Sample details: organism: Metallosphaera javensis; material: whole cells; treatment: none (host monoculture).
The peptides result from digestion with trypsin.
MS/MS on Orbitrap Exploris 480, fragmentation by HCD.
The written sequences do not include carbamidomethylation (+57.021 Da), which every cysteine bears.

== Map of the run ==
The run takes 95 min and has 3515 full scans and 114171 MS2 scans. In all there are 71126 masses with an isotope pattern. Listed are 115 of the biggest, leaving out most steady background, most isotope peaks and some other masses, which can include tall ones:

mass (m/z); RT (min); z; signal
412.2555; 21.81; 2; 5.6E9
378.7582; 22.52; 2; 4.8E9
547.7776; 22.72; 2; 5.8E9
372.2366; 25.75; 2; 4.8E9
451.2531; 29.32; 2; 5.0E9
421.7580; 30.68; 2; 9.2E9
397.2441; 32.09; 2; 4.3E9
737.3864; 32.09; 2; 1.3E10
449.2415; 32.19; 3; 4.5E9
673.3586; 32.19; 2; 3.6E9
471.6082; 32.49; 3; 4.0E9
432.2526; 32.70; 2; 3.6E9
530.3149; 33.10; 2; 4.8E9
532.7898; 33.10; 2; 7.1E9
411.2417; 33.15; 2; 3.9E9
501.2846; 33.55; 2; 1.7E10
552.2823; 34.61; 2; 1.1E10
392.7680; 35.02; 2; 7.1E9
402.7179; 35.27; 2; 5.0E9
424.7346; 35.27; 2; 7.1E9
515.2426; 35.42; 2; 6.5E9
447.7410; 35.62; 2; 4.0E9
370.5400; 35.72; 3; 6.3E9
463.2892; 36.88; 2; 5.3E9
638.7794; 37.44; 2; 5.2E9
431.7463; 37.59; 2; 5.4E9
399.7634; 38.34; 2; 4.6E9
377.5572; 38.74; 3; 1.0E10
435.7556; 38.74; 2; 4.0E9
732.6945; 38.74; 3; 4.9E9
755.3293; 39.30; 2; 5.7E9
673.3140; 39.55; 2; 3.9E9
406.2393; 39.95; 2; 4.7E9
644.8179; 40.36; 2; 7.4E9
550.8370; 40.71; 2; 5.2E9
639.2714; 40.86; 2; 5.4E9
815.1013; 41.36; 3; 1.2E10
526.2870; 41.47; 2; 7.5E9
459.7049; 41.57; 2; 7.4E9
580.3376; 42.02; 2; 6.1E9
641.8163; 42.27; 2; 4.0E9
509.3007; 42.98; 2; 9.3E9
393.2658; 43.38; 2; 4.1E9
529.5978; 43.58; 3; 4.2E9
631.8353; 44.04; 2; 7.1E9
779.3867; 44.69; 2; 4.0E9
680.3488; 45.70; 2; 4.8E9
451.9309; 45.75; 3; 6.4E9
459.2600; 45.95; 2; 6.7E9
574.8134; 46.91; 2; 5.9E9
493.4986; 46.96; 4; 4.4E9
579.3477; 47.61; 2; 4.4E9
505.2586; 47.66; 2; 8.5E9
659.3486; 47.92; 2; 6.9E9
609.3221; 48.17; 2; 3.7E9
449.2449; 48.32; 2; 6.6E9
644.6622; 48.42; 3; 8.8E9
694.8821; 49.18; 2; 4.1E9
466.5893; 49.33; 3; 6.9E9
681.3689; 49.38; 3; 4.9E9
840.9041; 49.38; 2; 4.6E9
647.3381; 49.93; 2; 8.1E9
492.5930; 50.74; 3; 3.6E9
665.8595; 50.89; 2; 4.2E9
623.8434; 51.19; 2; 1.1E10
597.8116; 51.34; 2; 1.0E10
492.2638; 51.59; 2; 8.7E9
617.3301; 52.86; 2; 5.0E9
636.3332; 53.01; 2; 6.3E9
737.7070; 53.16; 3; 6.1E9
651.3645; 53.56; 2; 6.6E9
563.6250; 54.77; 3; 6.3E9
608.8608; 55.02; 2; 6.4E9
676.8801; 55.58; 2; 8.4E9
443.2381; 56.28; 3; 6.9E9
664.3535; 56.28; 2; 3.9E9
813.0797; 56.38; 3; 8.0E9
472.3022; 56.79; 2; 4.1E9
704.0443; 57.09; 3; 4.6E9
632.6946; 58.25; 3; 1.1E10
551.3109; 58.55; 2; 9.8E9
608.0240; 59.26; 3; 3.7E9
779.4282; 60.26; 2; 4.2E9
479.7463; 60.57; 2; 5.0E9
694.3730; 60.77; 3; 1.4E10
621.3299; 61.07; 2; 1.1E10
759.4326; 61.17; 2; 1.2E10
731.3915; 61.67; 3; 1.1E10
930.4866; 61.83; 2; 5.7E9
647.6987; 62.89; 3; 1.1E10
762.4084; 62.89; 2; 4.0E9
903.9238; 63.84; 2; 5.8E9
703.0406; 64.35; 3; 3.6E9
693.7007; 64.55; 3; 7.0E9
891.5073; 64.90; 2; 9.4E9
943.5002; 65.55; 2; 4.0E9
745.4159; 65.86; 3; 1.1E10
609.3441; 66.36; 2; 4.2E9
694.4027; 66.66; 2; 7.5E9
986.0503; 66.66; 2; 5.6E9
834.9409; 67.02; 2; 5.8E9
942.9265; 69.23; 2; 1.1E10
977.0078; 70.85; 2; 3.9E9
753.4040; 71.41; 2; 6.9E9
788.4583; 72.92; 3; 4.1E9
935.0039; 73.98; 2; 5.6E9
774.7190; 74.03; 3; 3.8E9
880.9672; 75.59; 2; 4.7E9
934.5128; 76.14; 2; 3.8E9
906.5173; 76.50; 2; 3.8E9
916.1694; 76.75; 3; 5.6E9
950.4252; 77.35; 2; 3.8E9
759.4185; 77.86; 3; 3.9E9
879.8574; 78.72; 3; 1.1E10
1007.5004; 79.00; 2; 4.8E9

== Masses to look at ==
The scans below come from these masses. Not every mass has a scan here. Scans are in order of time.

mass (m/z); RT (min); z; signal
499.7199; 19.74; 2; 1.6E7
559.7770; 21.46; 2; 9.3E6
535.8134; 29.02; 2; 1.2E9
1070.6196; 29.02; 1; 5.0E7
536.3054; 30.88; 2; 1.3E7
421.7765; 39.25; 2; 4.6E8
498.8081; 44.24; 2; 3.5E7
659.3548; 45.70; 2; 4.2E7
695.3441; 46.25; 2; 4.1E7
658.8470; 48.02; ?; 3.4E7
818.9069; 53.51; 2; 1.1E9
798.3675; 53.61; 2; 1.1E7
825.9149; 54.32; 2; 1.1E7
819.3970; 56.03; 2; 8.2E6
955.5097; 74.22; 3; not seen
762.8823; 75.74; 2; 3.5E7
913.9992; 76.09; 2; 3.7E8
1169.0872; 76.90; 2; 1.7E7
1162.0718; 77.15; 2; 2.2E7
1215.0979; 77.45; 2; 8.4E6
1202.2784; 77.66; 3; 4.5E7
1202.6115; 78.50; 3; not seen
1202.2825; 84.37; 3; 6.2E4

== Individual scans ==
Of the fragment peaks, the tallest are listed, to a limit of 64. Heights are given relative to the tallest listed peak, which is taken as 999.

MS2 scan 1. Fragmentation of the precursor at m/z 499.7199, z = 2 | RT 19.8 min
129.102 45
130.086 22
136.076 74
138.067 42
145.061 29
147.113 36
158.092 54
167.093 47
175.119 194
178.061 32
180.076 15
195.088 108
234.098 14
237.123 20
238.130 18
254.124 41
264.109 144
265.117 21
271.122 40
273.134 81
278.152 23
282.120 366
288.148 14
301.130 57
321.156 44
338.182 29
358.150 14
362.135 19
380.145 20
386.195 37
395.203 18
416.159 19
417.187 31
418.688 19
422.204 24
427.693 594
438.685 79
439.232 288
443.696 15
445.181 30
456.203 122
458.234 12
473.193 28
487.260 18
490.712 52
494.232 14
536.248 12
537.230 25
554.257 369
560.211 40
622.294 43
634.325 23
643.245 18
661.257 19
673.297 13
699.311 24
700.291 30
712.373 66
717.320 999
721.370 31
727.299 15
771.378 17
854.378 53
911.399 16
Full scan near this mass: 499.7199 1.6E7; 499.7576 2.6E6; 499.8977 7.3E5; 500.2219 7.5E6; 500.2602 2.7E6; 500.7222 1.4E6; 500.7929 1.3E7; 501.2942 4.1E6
Fragment assignments: y5 at 717.320 | y6²⁺ at 427.693 | y4 at 554.257 | b3 at 282.120 | y3 at 439.232 | y1 at 175.119 | b3-H2O at 264.109 | y7²⁺ at 456.203 | GH internal at 195.088 | HY-CO internal at 273.134 | immonium Y at 136.076 | HY internal at 301.130 | y1-NH3 at 158.092 | y6 at 854.378 | prec-H2O²⁺ at 490.712 | GH-CO internal at 167.093 | y2-NH3 at 321.156 | a3 at 254.124 | b5 at 560.211 | a4 at 417.187 | y5-NH3 at 700.291 | b4 at 445.181 | b2 at 145.061 | y2 at 338.182 | y4-NH3 at 537.230 | y3-NH3 at 422.204 | y5-H2O at 699.311 | TY internal at 265.117 | YDT internal at 380.145 | TY-CO internal at 237.123 | HYD internal at 416.159 | YDT-H2O internal at 362.135 | y6-H2O²⁺ at 418.688 | b6 at 661.257 | b6-H2O at 643.245 | y7 at 911.399 | GHY internal at 358.150 | y4-H2O at 536.248
Call: SGHYDTYR
ID confidence: 0.99

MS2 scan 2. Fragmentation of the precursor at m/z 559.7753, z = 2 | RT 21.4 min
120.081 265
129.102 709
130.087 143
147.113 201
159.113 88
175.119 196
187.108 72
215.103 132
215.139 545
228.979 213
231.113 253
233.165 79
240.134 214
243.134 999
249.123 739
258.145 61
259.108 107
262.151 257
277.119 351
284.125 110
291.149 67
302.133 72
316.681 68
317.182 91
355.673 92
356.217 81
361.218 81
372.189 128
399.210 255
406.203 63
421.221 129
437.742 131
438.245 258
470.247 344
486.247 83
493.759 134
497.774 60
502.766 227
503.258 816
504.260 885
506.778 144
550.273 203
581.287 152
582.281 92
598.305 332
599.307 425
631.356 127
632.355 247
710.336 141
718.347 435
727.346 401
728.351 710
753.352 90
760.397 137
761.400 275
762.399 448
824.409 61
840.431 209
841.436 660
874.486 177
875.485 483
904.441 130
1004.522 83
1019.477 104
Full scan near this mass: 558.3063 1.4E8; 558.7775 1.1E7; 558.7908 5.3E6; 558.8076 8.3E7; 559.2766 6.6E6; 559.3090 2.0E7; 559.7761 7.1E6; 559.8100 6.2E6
Fragment assignments: y7 at 718.347 | y1 at 175.119 | b2 at 215.103 | y9 at 904.441 | b3-H2O at 284.125 | y10 at 1019.477 | y3 at 361.218 | a2 at 187.108 | b3 at 302.133
Call: VDSVGNADSVR
ID confidence: 0.90

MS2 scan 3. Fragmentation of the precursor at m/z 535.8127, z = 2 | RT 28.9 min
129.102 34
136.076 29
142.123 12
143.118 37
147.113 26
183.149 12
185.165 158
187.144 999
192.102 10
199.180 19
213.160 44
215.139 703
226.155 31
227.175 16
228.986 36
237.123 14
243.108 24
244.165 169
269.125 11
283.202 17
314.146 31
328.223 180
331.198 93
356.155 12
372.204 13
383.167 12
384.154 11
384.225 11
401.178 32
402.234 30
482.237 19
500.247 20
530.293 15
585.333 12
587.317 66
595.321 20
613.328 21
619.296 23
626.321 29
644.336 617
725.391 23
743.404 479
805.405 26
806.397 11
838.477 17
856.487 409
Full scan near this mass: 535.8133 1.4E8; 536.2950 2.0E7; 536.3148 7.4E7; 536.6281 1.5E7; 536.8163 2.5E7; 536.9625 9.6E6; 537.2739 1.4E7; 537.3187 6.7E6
Fragment assignments: a2 at 187.144 | b2 at 215.139 | y7 at 644.336 | y8 at 743.404 | y9 at 856.487 | b3 at 328.223 | y2 at 244.165 | LV-CO internal at 185.165 | y3 at 331.198 | y6 at 587.317 | LV internal at 213.160 | y1-H2O at 129.102 | y2-H2O at 226.155 | GGQA internal at 314.146 | y4 at 402.234 | y7-H2O at 626.321 | y1 at 147.113 | GGQ internal at 243.108 | y8-H2O at 725.391 | LL-CO internal at 199.180 | y9-H2O at 838.477 | LL internal at 227.175 | y5 at 530.293 | y8²⁺ at 372.204 | y4-H2O at 384.225
Call: TLLVGGQASPK
ID confidence: 0.99

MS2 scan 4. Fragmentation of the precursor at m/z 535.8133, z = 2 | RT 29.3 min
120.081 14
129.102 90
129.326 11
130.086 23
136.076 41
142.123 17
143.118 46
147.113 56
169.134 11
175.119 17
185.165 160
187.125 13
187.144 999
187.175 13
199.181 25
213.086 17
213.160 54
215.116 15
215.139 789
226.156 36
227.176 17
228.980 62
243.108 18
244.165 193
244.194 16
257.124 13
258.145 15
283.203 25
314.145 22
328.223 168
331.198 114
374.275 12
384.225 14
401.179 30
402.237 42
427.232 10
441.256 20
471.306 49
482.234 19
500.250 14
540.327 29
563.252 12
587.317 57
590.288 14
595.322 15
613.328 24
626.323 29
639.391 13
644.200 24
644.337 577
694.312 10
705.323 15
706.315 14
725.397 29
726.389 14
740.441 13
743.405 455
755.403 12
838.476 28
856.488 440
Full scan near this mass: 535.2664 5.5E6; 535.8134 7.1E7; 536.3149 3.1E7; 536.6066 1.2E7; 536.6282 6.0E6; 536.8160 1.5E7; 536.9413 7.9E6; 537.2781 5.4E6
The same precursor as scan 3 and at about the same time. Shared peaks include that scan's y1, y2, y3, y4, y6, y7, y8 and y9.
Fragment assignments: a2 at 187.144 | b2 at 215.139 | y7 at 644.337 | y8 at 743.405 | y9 at 856.488 | y2 at 244.165 | b3 at 328.223 | LV-CO internal at 185.165 | y3 at 331.198 | y1-H2O at 129.102 | y6 at 587.317 | y1 at 147.113 | LV internal at 213.160 | y4 at 402.237 | y2-H2O at 226.156 | y7-H2O at 626.323 | y8-H2O at 725.397 | y9-H2O at 838.476 | LL-CO internal at 199.181 | y1-NH3 at 130.086 | GGQA internal at 314.145 | GGQ internal at 243.108 | LL internal at 227.176 | y4-H2O at 384.225 | GQA internal at 257.124
Call: TLLVGGQASPK
ID confidence: 0.99

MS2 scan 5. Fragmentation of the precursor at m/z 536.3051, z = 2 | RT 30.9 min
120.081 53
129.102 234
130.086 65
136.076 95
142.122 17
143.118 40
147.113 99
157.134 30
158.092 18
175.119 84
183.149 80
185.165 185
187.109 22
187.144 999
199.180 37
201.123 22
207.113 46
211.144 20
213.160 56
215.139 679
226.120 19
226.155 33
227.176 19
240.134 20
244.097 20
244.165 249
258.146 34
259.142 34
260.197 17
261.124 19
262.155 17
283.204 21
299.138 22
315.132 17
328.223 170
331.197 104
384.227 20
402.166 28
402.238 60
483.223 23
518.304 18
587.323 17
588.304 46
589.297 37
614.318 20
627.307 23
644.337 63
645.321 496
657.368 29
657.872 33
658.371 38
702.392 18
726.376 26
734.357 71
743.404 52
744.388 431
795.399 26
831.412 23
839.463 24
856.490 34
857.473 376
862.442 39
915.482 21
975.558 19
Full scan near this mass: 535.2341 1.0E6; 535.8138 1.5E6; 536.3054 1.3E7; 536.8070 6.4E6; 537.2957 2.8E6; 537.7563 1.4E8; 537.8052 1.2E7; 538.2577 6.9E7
Compared with scan 4, the neutral mass is about 0.98 Da heavier. Recurring here: that scan's b2, b3, y1, y2, y3 and y4. Shifted by that mass: scan 4's y6 to 588.304, y7 to 645.321, y8 to 744.388, y9 to 857.473.
Fragment assignments: a2 at 187.144 | b2 at 215.139 | y7 at 645.321 | y8 at 744.388 | y9 at 857.473 | y2 at 244.165 | y1-H2O at 129.102 | LV-CO internal at 185.165 | b3 at 328.223 | y3 at 331.197 | y1 at 147.113 | y1-NH3 at 130.086 | y4 at 402.238 | LV internal at 213.160 | y6 at 588.304 | LL-CO internal at 199.180 | y2-H2O at 226.155 | y8-H2O at 726.376 | y9-H2O at 839.463 | y7-H2O at 627.307 | y4-H2O at 384.227 | LL internal at 227.176 | GGQ(+0.98)A internal at 315.132
Call: TLLVGGQ(+0.98)ASPK
ID confidence: 0.98

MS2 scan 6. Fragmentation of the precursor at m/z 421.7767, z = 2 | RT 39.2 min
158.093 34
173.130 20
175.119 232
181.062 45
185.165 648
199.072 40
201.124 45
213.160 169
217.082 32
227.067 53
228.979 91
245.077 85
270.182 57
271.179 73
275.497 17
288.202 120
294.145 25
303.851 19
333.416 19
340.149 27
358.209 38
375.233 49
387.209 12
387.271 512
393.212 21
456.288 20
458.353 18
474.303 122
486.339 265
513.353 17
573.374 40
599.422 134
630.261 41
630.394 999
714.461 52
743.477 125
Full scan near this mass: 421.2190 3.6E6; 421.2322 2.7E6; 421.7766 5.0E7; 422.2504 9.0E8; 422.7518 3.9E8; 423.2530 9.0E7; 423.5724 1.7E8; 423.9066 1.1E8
Fragment assignments: y6 at 630.394 | a2 at 185.165 | y1 at 175.119 | b2 at 213.160 | y7 at 743.477 | y4 at 474.303 | y2 at 288.202 | y2-NH3 at 271.179 | b3 at 270.182 | y3 at 375.233 | SL internal at 201.124 | y5 at 573.374 | y3-NH3 at 358.209 | y1-NH3 at 158.093 | SL-CO internal at 173.130 | y4-H2O at 456.288
Call: VIGVVSLR
ID confidence: 0.99

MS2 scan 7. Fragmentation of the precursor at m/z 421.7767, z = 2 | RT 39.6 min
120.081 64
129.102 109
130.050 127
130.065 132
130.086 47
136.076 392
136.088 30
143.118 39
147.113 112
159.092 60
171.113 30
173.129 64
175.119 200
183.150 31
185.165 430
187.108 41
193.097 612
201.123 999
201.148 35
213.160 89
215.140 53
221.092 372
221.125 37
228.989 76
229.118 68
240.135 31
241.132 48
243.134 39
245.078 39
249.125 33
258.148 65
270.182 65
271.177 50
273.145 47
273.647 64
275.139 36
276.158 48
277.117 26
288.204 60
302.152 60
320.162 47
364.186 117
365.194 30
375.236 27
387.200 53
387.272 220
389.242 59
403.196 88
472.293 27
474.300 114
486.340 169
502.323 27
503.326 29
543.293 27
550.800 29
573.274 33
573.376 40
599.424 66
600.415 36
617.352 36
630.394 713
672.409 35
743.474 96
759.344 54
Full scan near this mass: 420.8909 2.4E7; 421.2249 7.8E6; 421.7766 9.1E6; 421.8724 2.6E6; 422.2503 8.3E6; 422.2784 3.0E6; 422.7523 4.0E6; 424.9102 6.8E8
Same precursor as scan 6 and at about the same time. The peaks in common include scan 6's b3, y1, y2, y3, y4, y5, y6 and y7.
Fragment assignments: y6 at 630.394 | a2 at 185.165 | y1 at 175.119 | y4 at 474.300 | y7 at 743.474 | b2 at 213.160 | b3 at 270.182 | y2 at 288.204 | y2-NH3 at 271.177 | y5 at 573.376 | y3 at 375.236
Call: VIGVVSLR
ID confidence: 0.99

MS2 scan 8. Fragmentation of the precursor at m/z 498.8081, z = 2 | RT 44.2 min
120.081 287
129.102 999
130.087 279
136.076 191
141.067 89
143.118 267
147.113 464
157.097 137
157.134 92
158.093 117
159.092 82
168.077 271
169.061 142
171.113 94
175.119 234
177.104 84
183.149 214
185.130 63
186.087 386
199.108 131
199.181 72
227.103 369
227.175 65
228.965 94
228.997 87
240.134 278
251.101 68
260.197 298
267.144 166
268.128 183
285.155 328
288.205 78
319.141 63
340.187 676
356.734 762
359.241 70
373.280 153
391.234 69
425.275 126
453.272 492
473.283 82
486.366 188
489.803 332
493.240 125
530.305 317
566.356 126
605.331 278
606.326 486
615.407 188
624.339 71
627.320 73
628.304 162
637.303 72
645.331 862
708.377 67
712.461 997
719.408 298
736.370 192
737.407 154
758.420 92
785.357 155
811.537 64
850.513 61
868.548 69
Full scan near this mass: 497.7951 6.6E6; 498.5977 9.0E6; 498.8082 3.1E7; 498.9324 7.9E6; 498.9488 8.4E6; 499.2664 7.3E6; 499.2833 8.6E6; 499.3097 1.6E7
Fragment assignments: y1-H2O at 129.102 | y6 at 712.461 | y6²⁺ at 356.734 | PEI internal at 340.187 | PEII internal at 453.272 | b6-H2O at 606.326 | y1 at 147.113 | b2 at 186.087 | PE internal at 227.103 | prec-H2O²⁺ at 489.803 | b3 at 285.155 | y2 at 260.197 | b7-H2O at 719.408 | y1-NH3 at 130.087 | b2-H2O at 168.077 | y4 at 486.366 | y5 at 615.407 | b3-NH3 at 268.128 | b3-H2O at 267.144 | y3 at 373.280 | b2-NH3 at 169.061 | GV internal at 157.097 | PE-CO internal at 199.108 | PEIII internal at 566.356 | b5-H2O at 493.240 | a2 at 158.093 | II-CO internal at 199.181 | b6 at 624.339 | y8 at 868.548 | II internal at 227.175 | y7 at 811.537 | b8 at 850.513
Call: QGVPEIIIK
ID confidence: 0.99

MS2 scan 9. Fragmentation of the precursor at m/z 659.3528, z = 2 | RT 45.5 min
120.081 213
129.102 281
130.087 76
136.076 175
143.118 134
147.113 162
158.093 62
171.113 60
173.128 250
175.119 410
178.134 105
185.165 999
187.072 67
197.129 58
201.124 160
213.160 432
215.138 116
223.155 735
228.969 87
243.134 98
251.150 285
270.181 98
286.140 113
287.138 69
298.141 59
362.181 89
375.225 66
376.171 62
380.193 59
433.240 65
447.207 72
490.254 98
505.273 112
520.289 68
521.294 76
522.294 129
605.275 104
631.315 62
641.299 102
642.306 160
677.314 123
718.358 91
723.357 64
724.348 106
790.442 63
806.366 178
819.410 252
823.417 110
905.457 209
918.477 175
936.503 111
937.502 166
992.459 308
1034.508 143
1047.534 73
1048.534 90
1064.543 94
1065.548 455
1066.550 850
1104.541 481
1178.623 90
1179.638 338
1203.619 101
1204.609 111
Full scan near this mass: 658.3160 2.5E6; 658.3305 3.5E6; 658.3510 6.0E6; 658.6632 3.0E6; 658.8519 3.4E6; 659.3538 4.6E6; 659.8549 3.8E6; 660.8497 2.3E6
Fragment assignments: a2 at 185.165 | y10 at 1104.541 | b2 at 213.160 | y1-H2O at 129.102 | y7 at 819.410 | y8 at 918.477 | y1 at 147.113 | VGE internal at 286.140 | y5 at 605.275 | y11 at 1203.619 | b3 at 270.181 | y4 at 490.254 | y6 at 718.358 | y9 isotope at 1048.534 | y1-NH3 at 130.087 | y9 at 1047.534 | y3 at 375.225
Call: IVGEVTLDDVEK with an M+1 precursor
ID confidence: 0.99

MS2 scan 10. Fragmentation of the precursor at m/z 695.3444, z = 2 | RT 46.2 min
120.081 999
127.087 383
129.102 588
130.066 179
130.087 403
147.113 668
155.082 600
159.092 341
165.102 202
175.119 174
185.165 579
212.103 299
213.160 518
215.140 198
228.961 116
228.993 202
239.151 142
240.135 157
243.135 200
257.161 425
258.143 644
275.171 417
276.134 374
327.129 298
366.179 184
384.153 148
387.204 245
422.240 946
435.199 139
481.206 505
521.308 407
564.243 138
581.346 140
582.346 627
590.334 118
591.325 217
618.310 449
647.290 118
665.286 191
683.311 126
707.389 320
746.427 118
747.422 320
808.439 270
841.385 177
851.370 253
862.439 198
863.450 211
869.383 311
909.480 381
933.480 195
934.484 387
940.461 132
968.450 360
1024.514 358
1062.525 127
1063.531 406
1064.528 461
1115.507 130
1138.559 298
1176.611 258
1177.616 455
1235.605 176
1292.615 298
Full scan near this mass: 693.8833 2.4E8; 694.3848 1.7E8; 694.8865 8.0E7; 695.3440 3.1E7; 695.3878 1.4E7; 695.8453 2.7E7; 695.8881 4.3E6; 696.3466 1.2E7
Fragment assignments: immonium F at 120.081 | y3 at 422.240 | y1 at 147.113 | y2-NH3 at 258.143 | b2 at 155.082 | y1-H2O at 129.102 | b5 at 481.206 | y10²⁺ at 618.310 | y2-H2O at 257.161 | y2 at 275.171 | y4 at 521.308 | y1-NH3 at 130.087 | a2 at 127.087 | y7 at 909.480 | FQ internal at 276.134 | b9 at 968.450 | y8 at 1024.514 | immonium W at 159.092 | y5 at 707.389 | b8 at 869.383 | PN internal at 212.103 | y11 at 1292.615 | PND internal at 327.129 | y9 at 1138.559 | y6 at 808.439 | b8-H2O at 851.370 | TWV internal at 387.204 | b7-H2O at 665.286 | b4 at 366.179 | a8 at 841.385 | y10 at 1235.605 | GPND internal at 384.153 | b6-H2O at 564.243 | b10 at 1115.507
Call: PGPNDTTWVFQK
ID confidence: 0.99

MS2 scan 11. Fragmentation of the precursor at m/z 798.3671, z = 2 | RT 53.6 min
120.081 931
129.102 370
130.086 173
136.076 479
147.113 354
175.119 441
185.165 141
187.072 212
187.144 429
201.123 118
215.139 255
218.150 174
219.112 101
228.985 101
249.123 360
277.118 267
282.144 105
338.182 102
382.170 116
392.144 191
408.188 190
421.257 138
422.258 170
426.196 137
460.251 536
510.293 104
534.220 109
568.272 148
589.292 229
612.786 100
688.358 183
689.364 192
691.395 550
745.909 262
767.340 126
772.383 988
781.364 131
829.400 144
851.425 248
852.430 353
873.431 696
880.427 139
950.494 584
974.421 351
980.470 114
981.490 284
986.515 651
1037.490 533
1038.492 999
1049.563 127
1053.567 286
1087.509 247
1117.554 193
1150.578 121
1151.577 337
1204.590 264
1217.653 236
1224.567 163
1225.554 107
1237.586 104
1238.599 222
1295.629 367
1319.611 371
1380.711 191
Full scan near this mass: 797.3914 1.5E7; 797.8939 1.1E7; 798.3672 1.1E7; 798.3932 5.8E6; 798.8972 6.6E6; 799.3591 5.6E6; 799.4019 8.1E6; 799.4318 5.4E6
Fragment assignments: y6 at 772.383 | immonium F at 120.081 | y7 at 873.431 | y8 at 986.515 | y1 at 175.119 | y11 at 1319.611 | a2 at 249.123 | b2 at 277.118 | y10 at 1204.590 | y9 at 1117.554 | b3 at 392.144
Call: FEDSMLTPEEIER
ID confidence: 0.99

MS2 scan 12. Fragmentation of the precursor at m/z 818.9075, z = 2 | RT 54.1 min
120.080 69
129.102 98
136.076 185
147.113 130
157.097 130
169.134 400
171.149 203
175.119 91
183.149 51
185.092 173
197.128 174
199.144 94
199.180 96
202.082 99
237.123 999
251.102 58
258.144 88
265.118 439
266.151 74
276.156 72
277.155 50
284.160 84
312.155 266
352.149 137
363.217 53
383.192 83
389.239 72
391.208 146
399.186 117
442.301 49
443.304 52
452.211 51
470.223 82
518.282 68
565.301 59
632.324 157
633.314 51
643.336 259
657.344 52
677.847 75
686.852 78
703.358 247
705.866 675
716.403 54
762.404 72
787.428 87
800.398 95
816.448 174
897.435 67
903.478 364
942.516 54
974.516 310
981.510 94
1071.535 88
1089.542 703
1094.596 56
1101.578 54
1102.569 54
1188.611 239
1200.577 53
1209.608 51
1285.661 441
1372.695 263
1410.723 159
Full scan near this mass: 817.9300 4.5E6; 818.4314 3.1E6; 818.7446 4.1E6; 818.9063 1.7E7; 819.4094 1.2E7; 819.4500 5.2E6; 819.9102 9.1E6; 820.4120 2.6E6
Fragment assignments: a2 at 237.123 | y10 at 1089.542 | y12 at 1285.661 | b2 at 265.118 | PV-CO internal at 169.134 | y8 at 903.478 | y9 at 974.516 | PVD internal at 312.155 | y13 at 1372.695 | y12²⁺ at 643.336 | y6 at 703.358 | y11 at 1188.611 | immonium Y at 136.076 | PV internal at 197.128 | y7 at 816.448 | SP internal at 185.092 | y5 at 632.324 | b3 at 352.149 | y1 at 147.113 | SP-CO internal at 157.097 | SPVD internal at 399.186 | y1-H2O at 129.102 | y2-H2O at 258.144 | y10-H2O at 1071.535 | SPV internal at 284.160 | PVDA internal at 383.192 | PVDAS internal at 470.223 | y13²⁺ at 686.852 | y13-H2O²⁺ at 677.847 | SPV-H2O internal at 266.151 | y3 at 389.239 | y2 at 276.156 | y4 at 518.282 | YS internal at 251.102
Call: TYSPVDASLANELEK
ID confidence: 0.99

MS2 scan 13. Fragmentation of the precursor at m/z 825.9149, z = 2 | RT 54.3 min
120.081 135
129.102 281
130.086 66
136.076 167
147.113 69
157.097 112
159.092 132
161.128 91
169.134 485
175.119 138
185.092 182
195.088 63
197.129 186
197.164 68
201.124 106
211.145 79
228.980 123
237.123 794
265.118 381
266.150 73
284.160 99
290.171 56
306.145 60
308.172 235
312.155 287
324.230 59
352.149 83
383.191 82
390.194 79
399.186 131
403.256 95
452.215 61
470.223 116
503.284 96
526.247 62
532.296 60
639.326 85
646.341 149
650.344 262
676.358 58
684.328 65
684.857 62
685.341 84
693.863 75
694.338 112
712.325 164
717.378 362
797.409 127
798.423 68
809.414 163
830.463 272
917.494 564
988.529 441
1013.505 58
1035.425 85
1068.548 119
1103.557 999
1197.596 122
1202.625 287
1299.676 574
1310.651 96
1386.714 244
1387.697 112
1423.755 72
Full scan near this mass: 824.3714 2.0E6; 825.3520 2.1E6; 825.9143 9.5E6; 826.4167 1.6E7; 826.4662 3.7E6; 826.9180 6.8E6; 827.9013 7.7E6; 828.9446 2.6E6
Against scan 12, the neutral mass is about 14.01 Da heavier. The peaks in common include scan 12's b2, b3 and y1. Moved by the same mass: scan 12's y2 to 290.171, y3 to 403.256, y4 to 532.296, y5 to 646.341, y6 to 717.378.
Fragment assignments: y10 at 1103.557 | a2 at 237.123 | y12 at 1299.676 | y8 at 917.494 | PV-CO internal at 169.134 | y9 at 988.529 | b2 at 265.118 | y6 at 717.378 | PVD internal at 312.155 | y11 at 1202.625 | y1-H2O at 129.102 | y7 at 830.463 | y12²⁺ at 650.344 | y13 at 1386.714 | PV internal at 197.129 | SP internal at 185.092 | immonium Y at 136.076 | y5 at 646.341 | SPVD internal at 399.186 | PVDAS internal at 470.223 | SP-CO internal at 157.097 | SL internal at 201.124 | SPV internal at 284.160 | y3 at 403.256 | y13-NH3²⁺ at 685.341 | b3 at 352.149 | PVDA internal at 383.191 | y13²⁺ at 693.863 | SPV-H2O internal at 266.150 | y1 at 147.113 | y1-NH3 at 130.086 | y13-H2O²⁺ at 684.857 | y4 at 532.296 | y2 at 290.171
Call: TYSPVDASLANELE(+14.02)K
ID confidence: 0.90

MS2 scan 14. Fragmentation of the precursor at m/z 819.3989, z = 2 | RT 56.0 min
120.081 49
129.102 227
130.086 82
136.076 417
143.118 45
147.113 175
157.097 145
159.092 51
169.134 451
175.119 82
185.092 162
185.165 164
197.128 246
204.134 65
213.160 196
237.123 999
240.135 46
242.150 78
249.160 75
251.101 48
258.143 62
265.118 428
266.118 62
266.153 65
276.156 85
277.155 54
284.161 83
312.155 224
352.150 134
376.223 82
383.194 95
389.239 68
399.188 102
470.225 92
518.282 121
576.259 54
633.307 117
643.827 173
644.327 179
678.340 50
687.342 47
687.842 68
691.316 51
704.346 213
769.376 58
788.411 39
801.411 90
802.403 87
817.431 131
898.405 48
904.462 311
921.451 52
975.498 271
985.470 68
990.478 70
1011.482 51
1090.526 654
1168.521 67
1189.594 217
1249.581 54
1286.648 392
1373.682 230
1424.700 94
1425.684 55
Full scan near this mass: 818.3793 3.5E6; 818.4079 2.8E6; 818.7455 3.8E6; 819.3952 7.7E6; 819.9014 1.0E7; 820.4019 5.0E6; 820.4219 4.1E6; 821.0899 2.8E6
Relative to scan 12, this peptide measures about 0.98 Da heavier. The peaks in common include that scan's b2, b3, y1, y2, y3 and y4. Shifted by that mass: that scan's y5 to 633.307, y6 to 704.346, y7 to 817.431, y8 to 904.462, y9 to 975.498.
Fragment assignments: a2 at 237.123 | y10 at 1090.526 | PV-CO internal at 169.134 | b2 at 265.118 | immonium Y at 136.076 | y12 at 1286.648 | y8 at 904.462 | y9 at 975.498 | PV internal at 197.128 | y13 at 1373.682 | y1-H2O at 129.102 | PVD internal at 312.155 | y11 at 1189.594 | y6 at 704.346 | y12²⁺ isotope at 644.327 | y1 at 147.113 | y12²⁺ at 643.827 | SP internal at 185.092 | SP-CO internal at 157.097 | b3 at 352.150 | y7 at 817.431 | y4 at 518.282 | y5 at 633.307 | SPVD internal at 399.188 | PVDA internal at 383.194 | PVDAS internal at 470.225 | y2 at 276.156 | SPV internal at 284.161 | y1-NH3 at 130.086 | y13²⁺ isotope at 687.842 | y3 at 389.239 | y2-H2O at 258.143 | y13-H2O²⁺ at 678.340 | YS internal at 251.101 | y13²⁺ at 687.342
Call: TYSPVDASLAN(+0.98)ELEK
ID confidence: 0.99

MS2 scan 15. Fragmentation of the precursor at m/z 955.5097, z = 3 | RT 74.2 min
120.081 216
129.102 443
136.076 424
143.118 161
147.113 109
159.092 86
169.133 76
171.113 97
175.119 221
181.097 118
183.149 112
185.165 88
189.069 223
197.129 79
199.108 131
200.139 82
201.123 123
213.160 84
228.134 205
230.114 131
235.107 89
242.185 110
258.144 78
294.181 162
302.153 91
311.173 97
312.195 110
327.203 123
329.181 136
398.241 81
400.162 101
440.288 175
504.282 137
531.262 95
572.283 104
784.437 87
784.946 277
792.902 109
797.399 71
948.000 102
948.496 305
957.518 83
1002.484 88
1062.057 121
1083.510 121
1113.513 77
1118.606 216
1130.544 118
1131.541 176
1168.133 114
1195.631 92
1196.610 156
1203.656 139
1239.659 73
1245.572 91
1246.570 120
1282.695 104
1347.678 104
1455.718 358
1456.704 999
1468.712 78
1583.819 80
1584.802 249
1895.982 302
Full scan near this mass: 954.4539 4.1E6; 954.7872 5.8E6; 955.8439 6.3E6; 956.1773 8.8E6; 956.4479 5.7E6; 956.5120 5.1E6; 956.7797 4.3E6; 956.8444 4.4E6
Fragment assignments: nothing assigned
Call: unidentified

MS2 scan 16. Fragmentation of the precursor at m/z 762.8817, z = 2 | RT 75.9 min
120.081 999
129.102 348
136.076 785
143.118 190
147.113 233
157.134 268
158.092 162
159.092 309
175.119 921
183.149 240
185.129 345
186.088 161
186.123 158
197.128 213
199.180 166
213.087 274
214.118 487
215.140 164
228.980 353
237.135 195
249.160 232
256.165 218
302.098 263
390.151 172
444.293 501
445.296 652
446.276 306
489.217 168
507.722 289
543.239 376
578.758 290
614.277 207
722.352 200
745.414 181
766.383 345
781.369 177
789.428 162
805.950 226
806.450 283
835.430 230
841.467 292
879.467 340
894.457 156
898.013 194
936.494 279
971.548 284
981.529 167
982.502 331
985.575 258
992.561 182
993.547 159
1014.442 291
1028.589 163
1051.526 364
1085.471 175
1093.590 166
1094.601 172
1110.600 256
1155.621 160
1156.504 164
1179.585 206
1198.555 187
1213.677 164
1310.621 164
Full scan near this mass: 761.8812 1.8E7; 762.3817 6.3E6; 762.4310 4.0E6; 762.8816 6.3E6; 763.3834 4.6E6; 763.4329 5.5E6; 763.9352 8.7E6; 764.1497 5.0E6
Fragment assignments: immonium F at 120.081 | y1 at 175.119 | y8 at 1051.526 | y7 at 936.494 | b2-H2O at 197.128 | y9 at 1179.585 | b2 at 215.140 | y10 at 1310.621 | y1-NH3 at 158.092 | y6 at 789.428
Call: ITMQDFMEIIQR
ID confidence: 0.99

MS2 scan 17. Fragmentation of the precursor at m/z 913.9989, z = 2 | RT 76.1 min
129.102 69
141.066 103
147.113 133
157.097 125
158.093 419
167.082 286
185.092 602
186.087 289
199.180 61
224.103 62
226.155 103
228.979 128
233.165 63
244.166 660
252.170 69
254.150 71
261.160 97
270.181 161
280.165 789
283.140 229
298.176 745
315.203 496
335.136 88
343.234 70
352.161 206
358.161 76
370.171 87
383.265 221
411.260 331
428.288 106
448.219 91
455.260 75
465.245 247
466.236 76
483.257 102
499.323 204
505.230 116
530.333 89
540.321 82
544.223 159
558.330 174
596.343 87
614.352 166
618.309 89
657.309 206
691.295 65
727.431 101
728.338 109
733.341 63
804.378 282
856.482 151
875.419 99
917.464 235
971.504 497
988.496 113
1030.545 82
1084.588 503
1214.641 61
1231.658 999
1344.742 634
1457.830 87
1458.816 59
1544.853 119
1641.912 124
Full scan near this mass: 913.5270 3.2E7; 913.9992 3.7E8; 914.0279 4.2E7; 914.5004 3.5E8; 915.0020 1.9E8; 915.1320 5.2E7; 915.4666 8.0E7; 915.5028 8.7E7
Fragment assignments: y11 at 1231.658 | y3-NH3 at 298.176 | y2 at 244.166 | y12 at 1344.742 | PS internal at 185.092 | y10 at 1084.588 | y3 at 315.203 | a2 at 158.093 | y4-NH3 at 411.260 | b2 at 186.087 | PS-H2O internal at 167.082 | b5-H2O at 465.245 | b3 at 283.140 | b4-H2O at 352.161 | y5 at 499.323 | PSIIF internal at 558.330 | y6 at 614.352 | y1 at 147.113 | PS-CO internal at 157.097 | y15 at 1641.912 | y14 at 1544.853 | FIDE internal at 505.230 | y4 at 428.288 | y2-H2O at 226.155 | b5 at 483.257 | y7 at 727.431 | IF internal at 261.160 | b6 at 596.343 | b4 at 370.171 | y13 at 1457.830 | IDE internal at 358.161 | b5-NH3 at 466.236 | a5 at 455.260 | y1-H2O at 129.102 | IF-CO internal at 233.165 | y11-NH3 at 1214.641
Call: NAPSIIFIDEIDAIAPK
ID confidence: 0.99

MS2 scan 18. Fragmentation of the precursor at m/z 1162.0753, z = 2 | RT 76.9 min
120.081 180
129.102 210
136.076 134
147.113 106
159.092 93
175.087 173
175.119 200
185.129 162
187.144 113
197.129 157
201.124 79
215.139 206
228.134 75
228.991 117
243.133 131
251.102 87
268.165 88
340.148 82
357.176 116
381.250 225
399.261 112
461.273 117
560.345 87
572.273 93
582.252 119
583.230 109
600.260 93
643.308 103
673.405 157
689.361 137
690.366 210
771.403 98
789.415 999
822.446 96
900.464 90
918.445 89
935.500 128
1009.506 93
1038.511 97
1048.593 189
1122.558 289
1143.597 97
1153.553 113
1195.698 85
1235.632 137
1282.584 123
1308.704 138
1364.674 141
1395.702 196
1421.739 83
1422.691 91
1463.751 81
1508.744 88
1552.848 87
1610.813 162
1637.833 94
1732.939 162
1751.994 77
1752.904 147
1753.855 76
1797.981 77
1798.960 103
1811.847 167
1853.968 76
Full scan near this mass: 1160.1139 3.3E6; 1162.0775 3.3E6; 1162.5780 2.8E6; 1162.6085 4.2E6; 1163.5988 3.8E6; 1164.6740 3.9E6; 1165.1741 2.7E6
Fragment assignments: y7 at 789.415 | y10 at 1122.558 | y1-H2O at 129.102 | a2 at 215.139 | immonium F at 120.081 | y14 at 1610.813 | y12 at 1364.674 | y11 at 1235.632 | b2 at 243.133 | b6-H2O at 582.252 | prec-NH3²⁺ at 1153.553 | b6-NH3 at 583.230 | y1 at 147.113 | PPTEFA internal at 643.308 | y7-H2O at 771.403 | b6 at 600.260 | a6 at 572.273 | y8-H2O at 900.464 | y8 at 918.445 | b3-H2O at 340.148 | y13 at 1463.751 | y2-NH3 at 201.124
Call: EIDANGIFVEIGFEPPTEFAK
ID confidence: 0.99
Likely also present: LALTISSELLEDTDFDVNTVK (2+), giving b2 at 185.129 | b4 at 399.261 | y4 at 461.273 | y5 at 560.345 | y9 at 1038.511 | y11 at 1282.584 | y13 at 1508.744 | y16 at 1811.847

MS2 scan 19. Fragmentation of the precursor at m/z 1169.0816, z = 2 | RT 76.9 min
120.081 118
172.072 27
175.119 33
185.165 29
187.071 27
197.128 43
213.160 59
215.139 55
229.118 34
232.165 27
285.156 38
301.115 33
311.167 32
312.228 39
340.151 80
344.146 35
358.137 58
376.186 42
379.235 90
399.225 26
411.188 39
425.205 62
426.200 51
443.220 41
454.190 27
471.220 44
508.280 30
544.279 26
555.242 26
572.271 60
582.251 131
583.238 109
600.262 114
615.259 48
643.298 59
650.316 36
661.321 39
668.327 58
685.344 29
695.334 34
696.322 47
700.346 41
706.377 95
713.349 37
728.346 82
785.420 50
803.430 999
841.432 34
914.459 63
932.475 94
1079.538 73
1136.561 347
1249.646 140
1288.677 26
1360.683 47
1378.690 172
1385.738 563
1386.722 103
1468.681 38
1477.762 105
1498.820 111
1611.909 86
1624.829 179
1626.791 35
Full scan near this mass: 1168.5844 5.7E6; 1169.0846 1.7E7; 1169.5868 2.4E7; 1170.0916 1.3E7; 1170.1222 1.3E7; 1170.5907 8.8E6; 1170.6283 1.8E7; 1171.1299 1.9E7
Fragment assignments: nothing assigned
Call: unknown

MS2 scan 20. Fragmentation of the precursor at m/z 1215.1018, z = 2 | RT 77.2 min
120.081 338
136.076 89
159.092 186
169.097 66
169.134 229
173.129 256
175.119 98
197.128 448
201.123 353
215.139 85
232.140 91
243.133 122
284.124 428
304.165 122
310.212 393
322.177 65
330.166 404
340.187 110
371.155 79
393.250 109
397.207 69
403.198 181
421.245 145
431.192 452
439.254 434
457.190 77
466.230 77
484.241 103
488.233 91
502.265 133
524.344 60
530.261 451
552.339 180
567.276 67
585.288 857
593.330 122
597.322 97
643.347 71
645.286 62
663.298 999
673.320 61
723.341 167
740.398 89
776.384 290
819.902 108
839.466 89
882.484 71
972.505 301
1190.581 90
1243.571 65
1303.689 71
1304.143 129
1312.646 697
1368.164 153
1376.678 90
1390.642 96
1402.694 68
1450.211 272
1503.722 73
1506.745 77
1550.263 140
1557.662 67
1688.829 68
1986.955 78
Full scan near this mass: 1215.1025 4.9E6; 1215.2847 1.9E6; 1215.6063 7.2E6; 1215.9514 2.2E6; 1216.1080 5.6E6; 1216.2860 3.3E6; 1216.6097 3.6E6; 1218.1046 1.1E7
Fragment assignments: nothing assigned
Call: no confident match

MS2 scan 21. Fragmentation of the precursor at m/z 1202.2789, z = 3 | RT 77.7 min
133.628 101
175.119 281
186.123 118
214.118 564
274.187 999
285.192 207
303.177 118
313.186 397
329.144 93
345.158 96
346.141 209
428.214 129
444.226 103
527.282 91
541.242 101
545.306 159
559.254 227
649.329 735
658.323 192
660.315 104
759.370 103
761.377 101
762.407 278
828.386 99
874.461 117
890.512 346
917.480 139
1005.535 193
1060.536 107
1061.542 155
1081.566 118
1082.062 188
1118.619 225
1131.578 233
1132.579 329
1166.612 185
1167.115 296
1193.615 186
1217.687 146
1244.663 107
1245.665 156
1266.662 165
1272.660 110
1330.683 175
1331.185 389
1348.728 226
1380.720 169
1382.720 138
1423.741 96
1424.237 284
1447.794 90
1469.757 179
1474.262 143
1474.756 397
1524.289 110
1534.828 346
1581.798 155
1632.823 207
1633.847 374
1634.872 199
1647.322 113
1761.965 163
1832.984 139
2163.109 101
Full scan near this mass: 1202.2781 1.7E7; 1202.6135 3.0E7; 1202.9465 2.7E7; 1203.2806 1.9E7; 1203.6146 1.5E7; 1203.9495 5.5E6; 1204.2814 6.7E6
Fragment assignments: y2 at 274.187 | y5 at 649.329 | b3 at 214.118 | b4 at 313.186 | y28²⁺ isotope at 1474.756 | y25²⁺ isotope at 1331.185 | y13 at 1534.828 | y7 at 890.512 | y22²⁺ isotope at 1167.115 | y27²⁺ isotope at 1424.237 | y1 at 175.119 | y6 at 762.407 | b6 at 559.254 | y11 at 1348.728 | y9 at 1118.619 | VMD internal at 346.141 | a4 at 285.192 | y8 at 1005.535 | b7 at 658.323 | y20²⁺ isotope at 1082.062 | y23-NH3²⁺ at 1193.615 | y22²⁺ at 1166.612 | b30-H2O²⁺ at 1469.757 | y25²⁺ at 1330.683 | y16 at 1761.965 | y10 at 1217.687 | y28²⁺ at 1474.262 | y17 at 1832.984 | VEQA internal at 428.214 | y20²⁺ at 1081.566 | a3 at 186.123 | b5 at 444.226 | b8 at 759.370 | b6-H2O at 541.242 | b9-H2O at 828.386 | y27²⁺ at 1423.741 | EQA internal at 329.144 | y12 at 1447.794
Call: GGVVMDVTSVEQAGIAEEAGAVSVMVLDKLPYDVR
ID confidence: 0.99

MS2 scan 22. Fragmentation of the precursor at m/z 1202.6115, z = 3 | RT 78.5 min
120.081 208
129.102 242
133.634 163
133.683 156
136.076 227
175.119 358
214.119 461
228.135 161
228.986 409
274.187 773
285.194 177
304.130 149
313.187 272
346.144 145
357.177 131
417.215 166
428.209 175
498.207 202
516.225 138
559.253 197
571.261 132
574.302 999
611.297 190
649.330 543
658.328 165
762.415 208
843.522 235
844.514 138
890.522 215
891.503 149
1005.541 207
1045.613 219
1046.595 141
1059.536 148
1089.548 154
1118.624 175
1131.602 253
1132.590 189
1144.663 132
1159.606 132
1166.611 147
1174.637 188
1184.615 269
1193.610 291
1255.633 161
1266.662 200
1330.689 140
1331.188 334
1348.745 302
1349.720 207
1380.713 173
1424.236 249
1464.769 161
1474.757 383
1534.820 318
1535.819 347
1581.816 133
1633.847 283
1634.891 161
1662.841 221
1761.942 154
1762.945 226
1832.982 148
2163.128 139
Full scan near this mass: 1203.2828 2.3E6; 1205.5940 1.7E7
Against scan 21, the neutral mass is about 1.00 Da heavier. The peaks in common include that scan's y7, y8, y9, y11, y13, y16, y17 and y22²⁺. Moved by the same mass, divided by the ion's charge: that scan's y25²⁺ to 1331.188, y27²⁺ to 1424.236, y28²⁺ to 1474.757.
Fragment assignments: y2 at 274.187 | y5 at 649.330 | b3 at 214.119 | y28²⁺ at 1474.757 | y1 at 175.119 | y13 isotope at 1535.819 | y25²⁺ at 1331.188 | y13 at 1534.820 | y11 at 1348.745 | y23-NH3²⁺ at 1193.610 | b4 at 313.187 | y27²⁺ at 1424.236 | immonium Y at 136.076 | y16 isotope at 1762.945 | y7 at 890.522 | y6 at 762.415 | y8 at 1005.541 | y24²⁺ at 1266.662 | b6 at 559.253 | a4 at 285.194 | y9 at 1118.624 | y26²⁺ at 1380.713 | VSVM internal at 417.215 | b7 at 658.328 | GAV internal at 228.135 | y16 at 1761.942 | y17 at 1832.982 | y22²⁺ at 1166.611 | VMD internal at 346.144 | y30²⁺ at 1581.816
Call: GGVVMDVTSVEQ(+0.98)AGIAEEAGAVSVMVLDKLPYDVR
ID confidence: 0.60

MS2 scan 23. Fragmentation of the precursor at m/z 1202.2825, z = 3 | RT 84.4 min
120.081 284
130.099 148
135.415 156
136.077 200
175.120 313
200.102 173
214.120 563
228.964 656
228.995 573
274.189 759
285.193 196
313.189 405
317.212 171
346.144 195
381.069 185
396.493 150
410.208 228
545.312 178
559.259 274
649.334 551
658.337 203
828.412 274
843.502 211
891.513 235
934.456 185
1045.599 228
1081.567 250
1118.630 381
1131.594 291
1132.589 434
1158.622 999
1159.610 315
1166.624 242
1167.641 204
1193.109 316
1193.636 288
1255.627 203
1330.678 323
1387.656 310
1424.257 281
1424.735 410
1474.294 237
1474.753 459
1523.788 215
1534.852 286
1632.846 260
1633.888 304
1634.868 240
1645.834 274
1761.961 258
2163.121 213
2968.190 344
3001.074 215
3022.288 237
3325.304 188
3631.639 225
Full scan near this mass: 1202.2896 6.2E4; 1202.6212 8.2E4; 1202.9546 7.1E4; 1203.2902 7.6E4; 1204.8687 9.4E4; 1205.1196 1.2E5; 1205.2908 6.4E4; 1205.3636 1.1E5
Same precursor as scan 21, but 7 min later. Recurring here: scan 21's y2, y5, y9, y13, y16, y20²⁺, y22²⁺ and y25²⁺.
Fragment assignments: y2 at 274.189 | b3 at 214.120 | y5 at 649.334 | b4 at 313.189 | y9 at 1118.630 | y25²⁺ at 1330.678 | y1 at 175.120 | y14 at 1633.888 | y23-NH3²⁺ at 1193.636 | y13 at 1534.852 | b6 at 559.259 | y16 at 1761.961 | y20²⁺ at 1081.567 | y22²⁺ at 1166.624 | y29²⁺ at 1523.788 | immonium Y at 136.077 | a4 at 285.193 | VMD internal at 346.144 | AGA internal at 200.102
Call: GGVVMDVTSVEQAGIAEEAGAVSVMVLDKLPYDVR
ID confidence: 0.90

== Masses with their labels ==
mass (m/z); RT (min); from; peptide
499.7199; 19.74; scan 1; SGHYDTYR
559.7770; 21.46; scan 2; VDSVGNADSVR
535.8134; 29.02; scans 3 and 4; TLLVGGQASPK
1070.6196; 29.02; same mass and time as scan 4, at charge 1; TLLVGGQASPK
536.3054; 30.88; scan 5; TLLVGGQ(+0.98)ASPK
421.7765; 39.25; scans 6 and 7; VIGVVSLR
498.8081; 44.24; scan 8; QGVPEIIIK
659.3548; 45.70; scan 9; IVGEVTLDDVEK with an M+1 precursor
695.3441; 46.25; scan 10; PGPNDTTWVFQK
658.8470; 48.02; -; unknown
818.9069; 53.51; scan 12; TYSPVDASLANELEK
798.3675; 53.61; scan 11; FEDSMLTPEEIER
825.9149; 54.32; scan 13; TYSPVDASLANELE(+14.02)K
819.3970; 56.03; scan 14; TYSPVDASLAN(+0.98)ELEK
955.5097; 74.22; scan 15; unknown
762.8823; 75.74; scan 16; ITMQDFMEIIQR
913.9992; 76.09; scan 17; NAPSIIFIDEIDAIAPK
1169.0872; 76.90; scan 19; unknown
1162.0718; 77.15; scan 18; EIDANGIFVEIGFEPPTEFAK
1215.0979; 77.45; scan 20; unknown
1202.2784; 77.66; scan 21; GGVVMDVTSVEQAGIAEEAGAVSVMVLDKLPYDVR
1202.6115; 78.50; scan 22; GGVVMDVTSVEQ(+0.98)AGIAEEAGAVSVMVLDKLPYDVR (uncertain)
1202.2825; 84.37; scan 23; GGVVMDVTSVEQAGIAEEAGAVSVMVLDKLPYDVR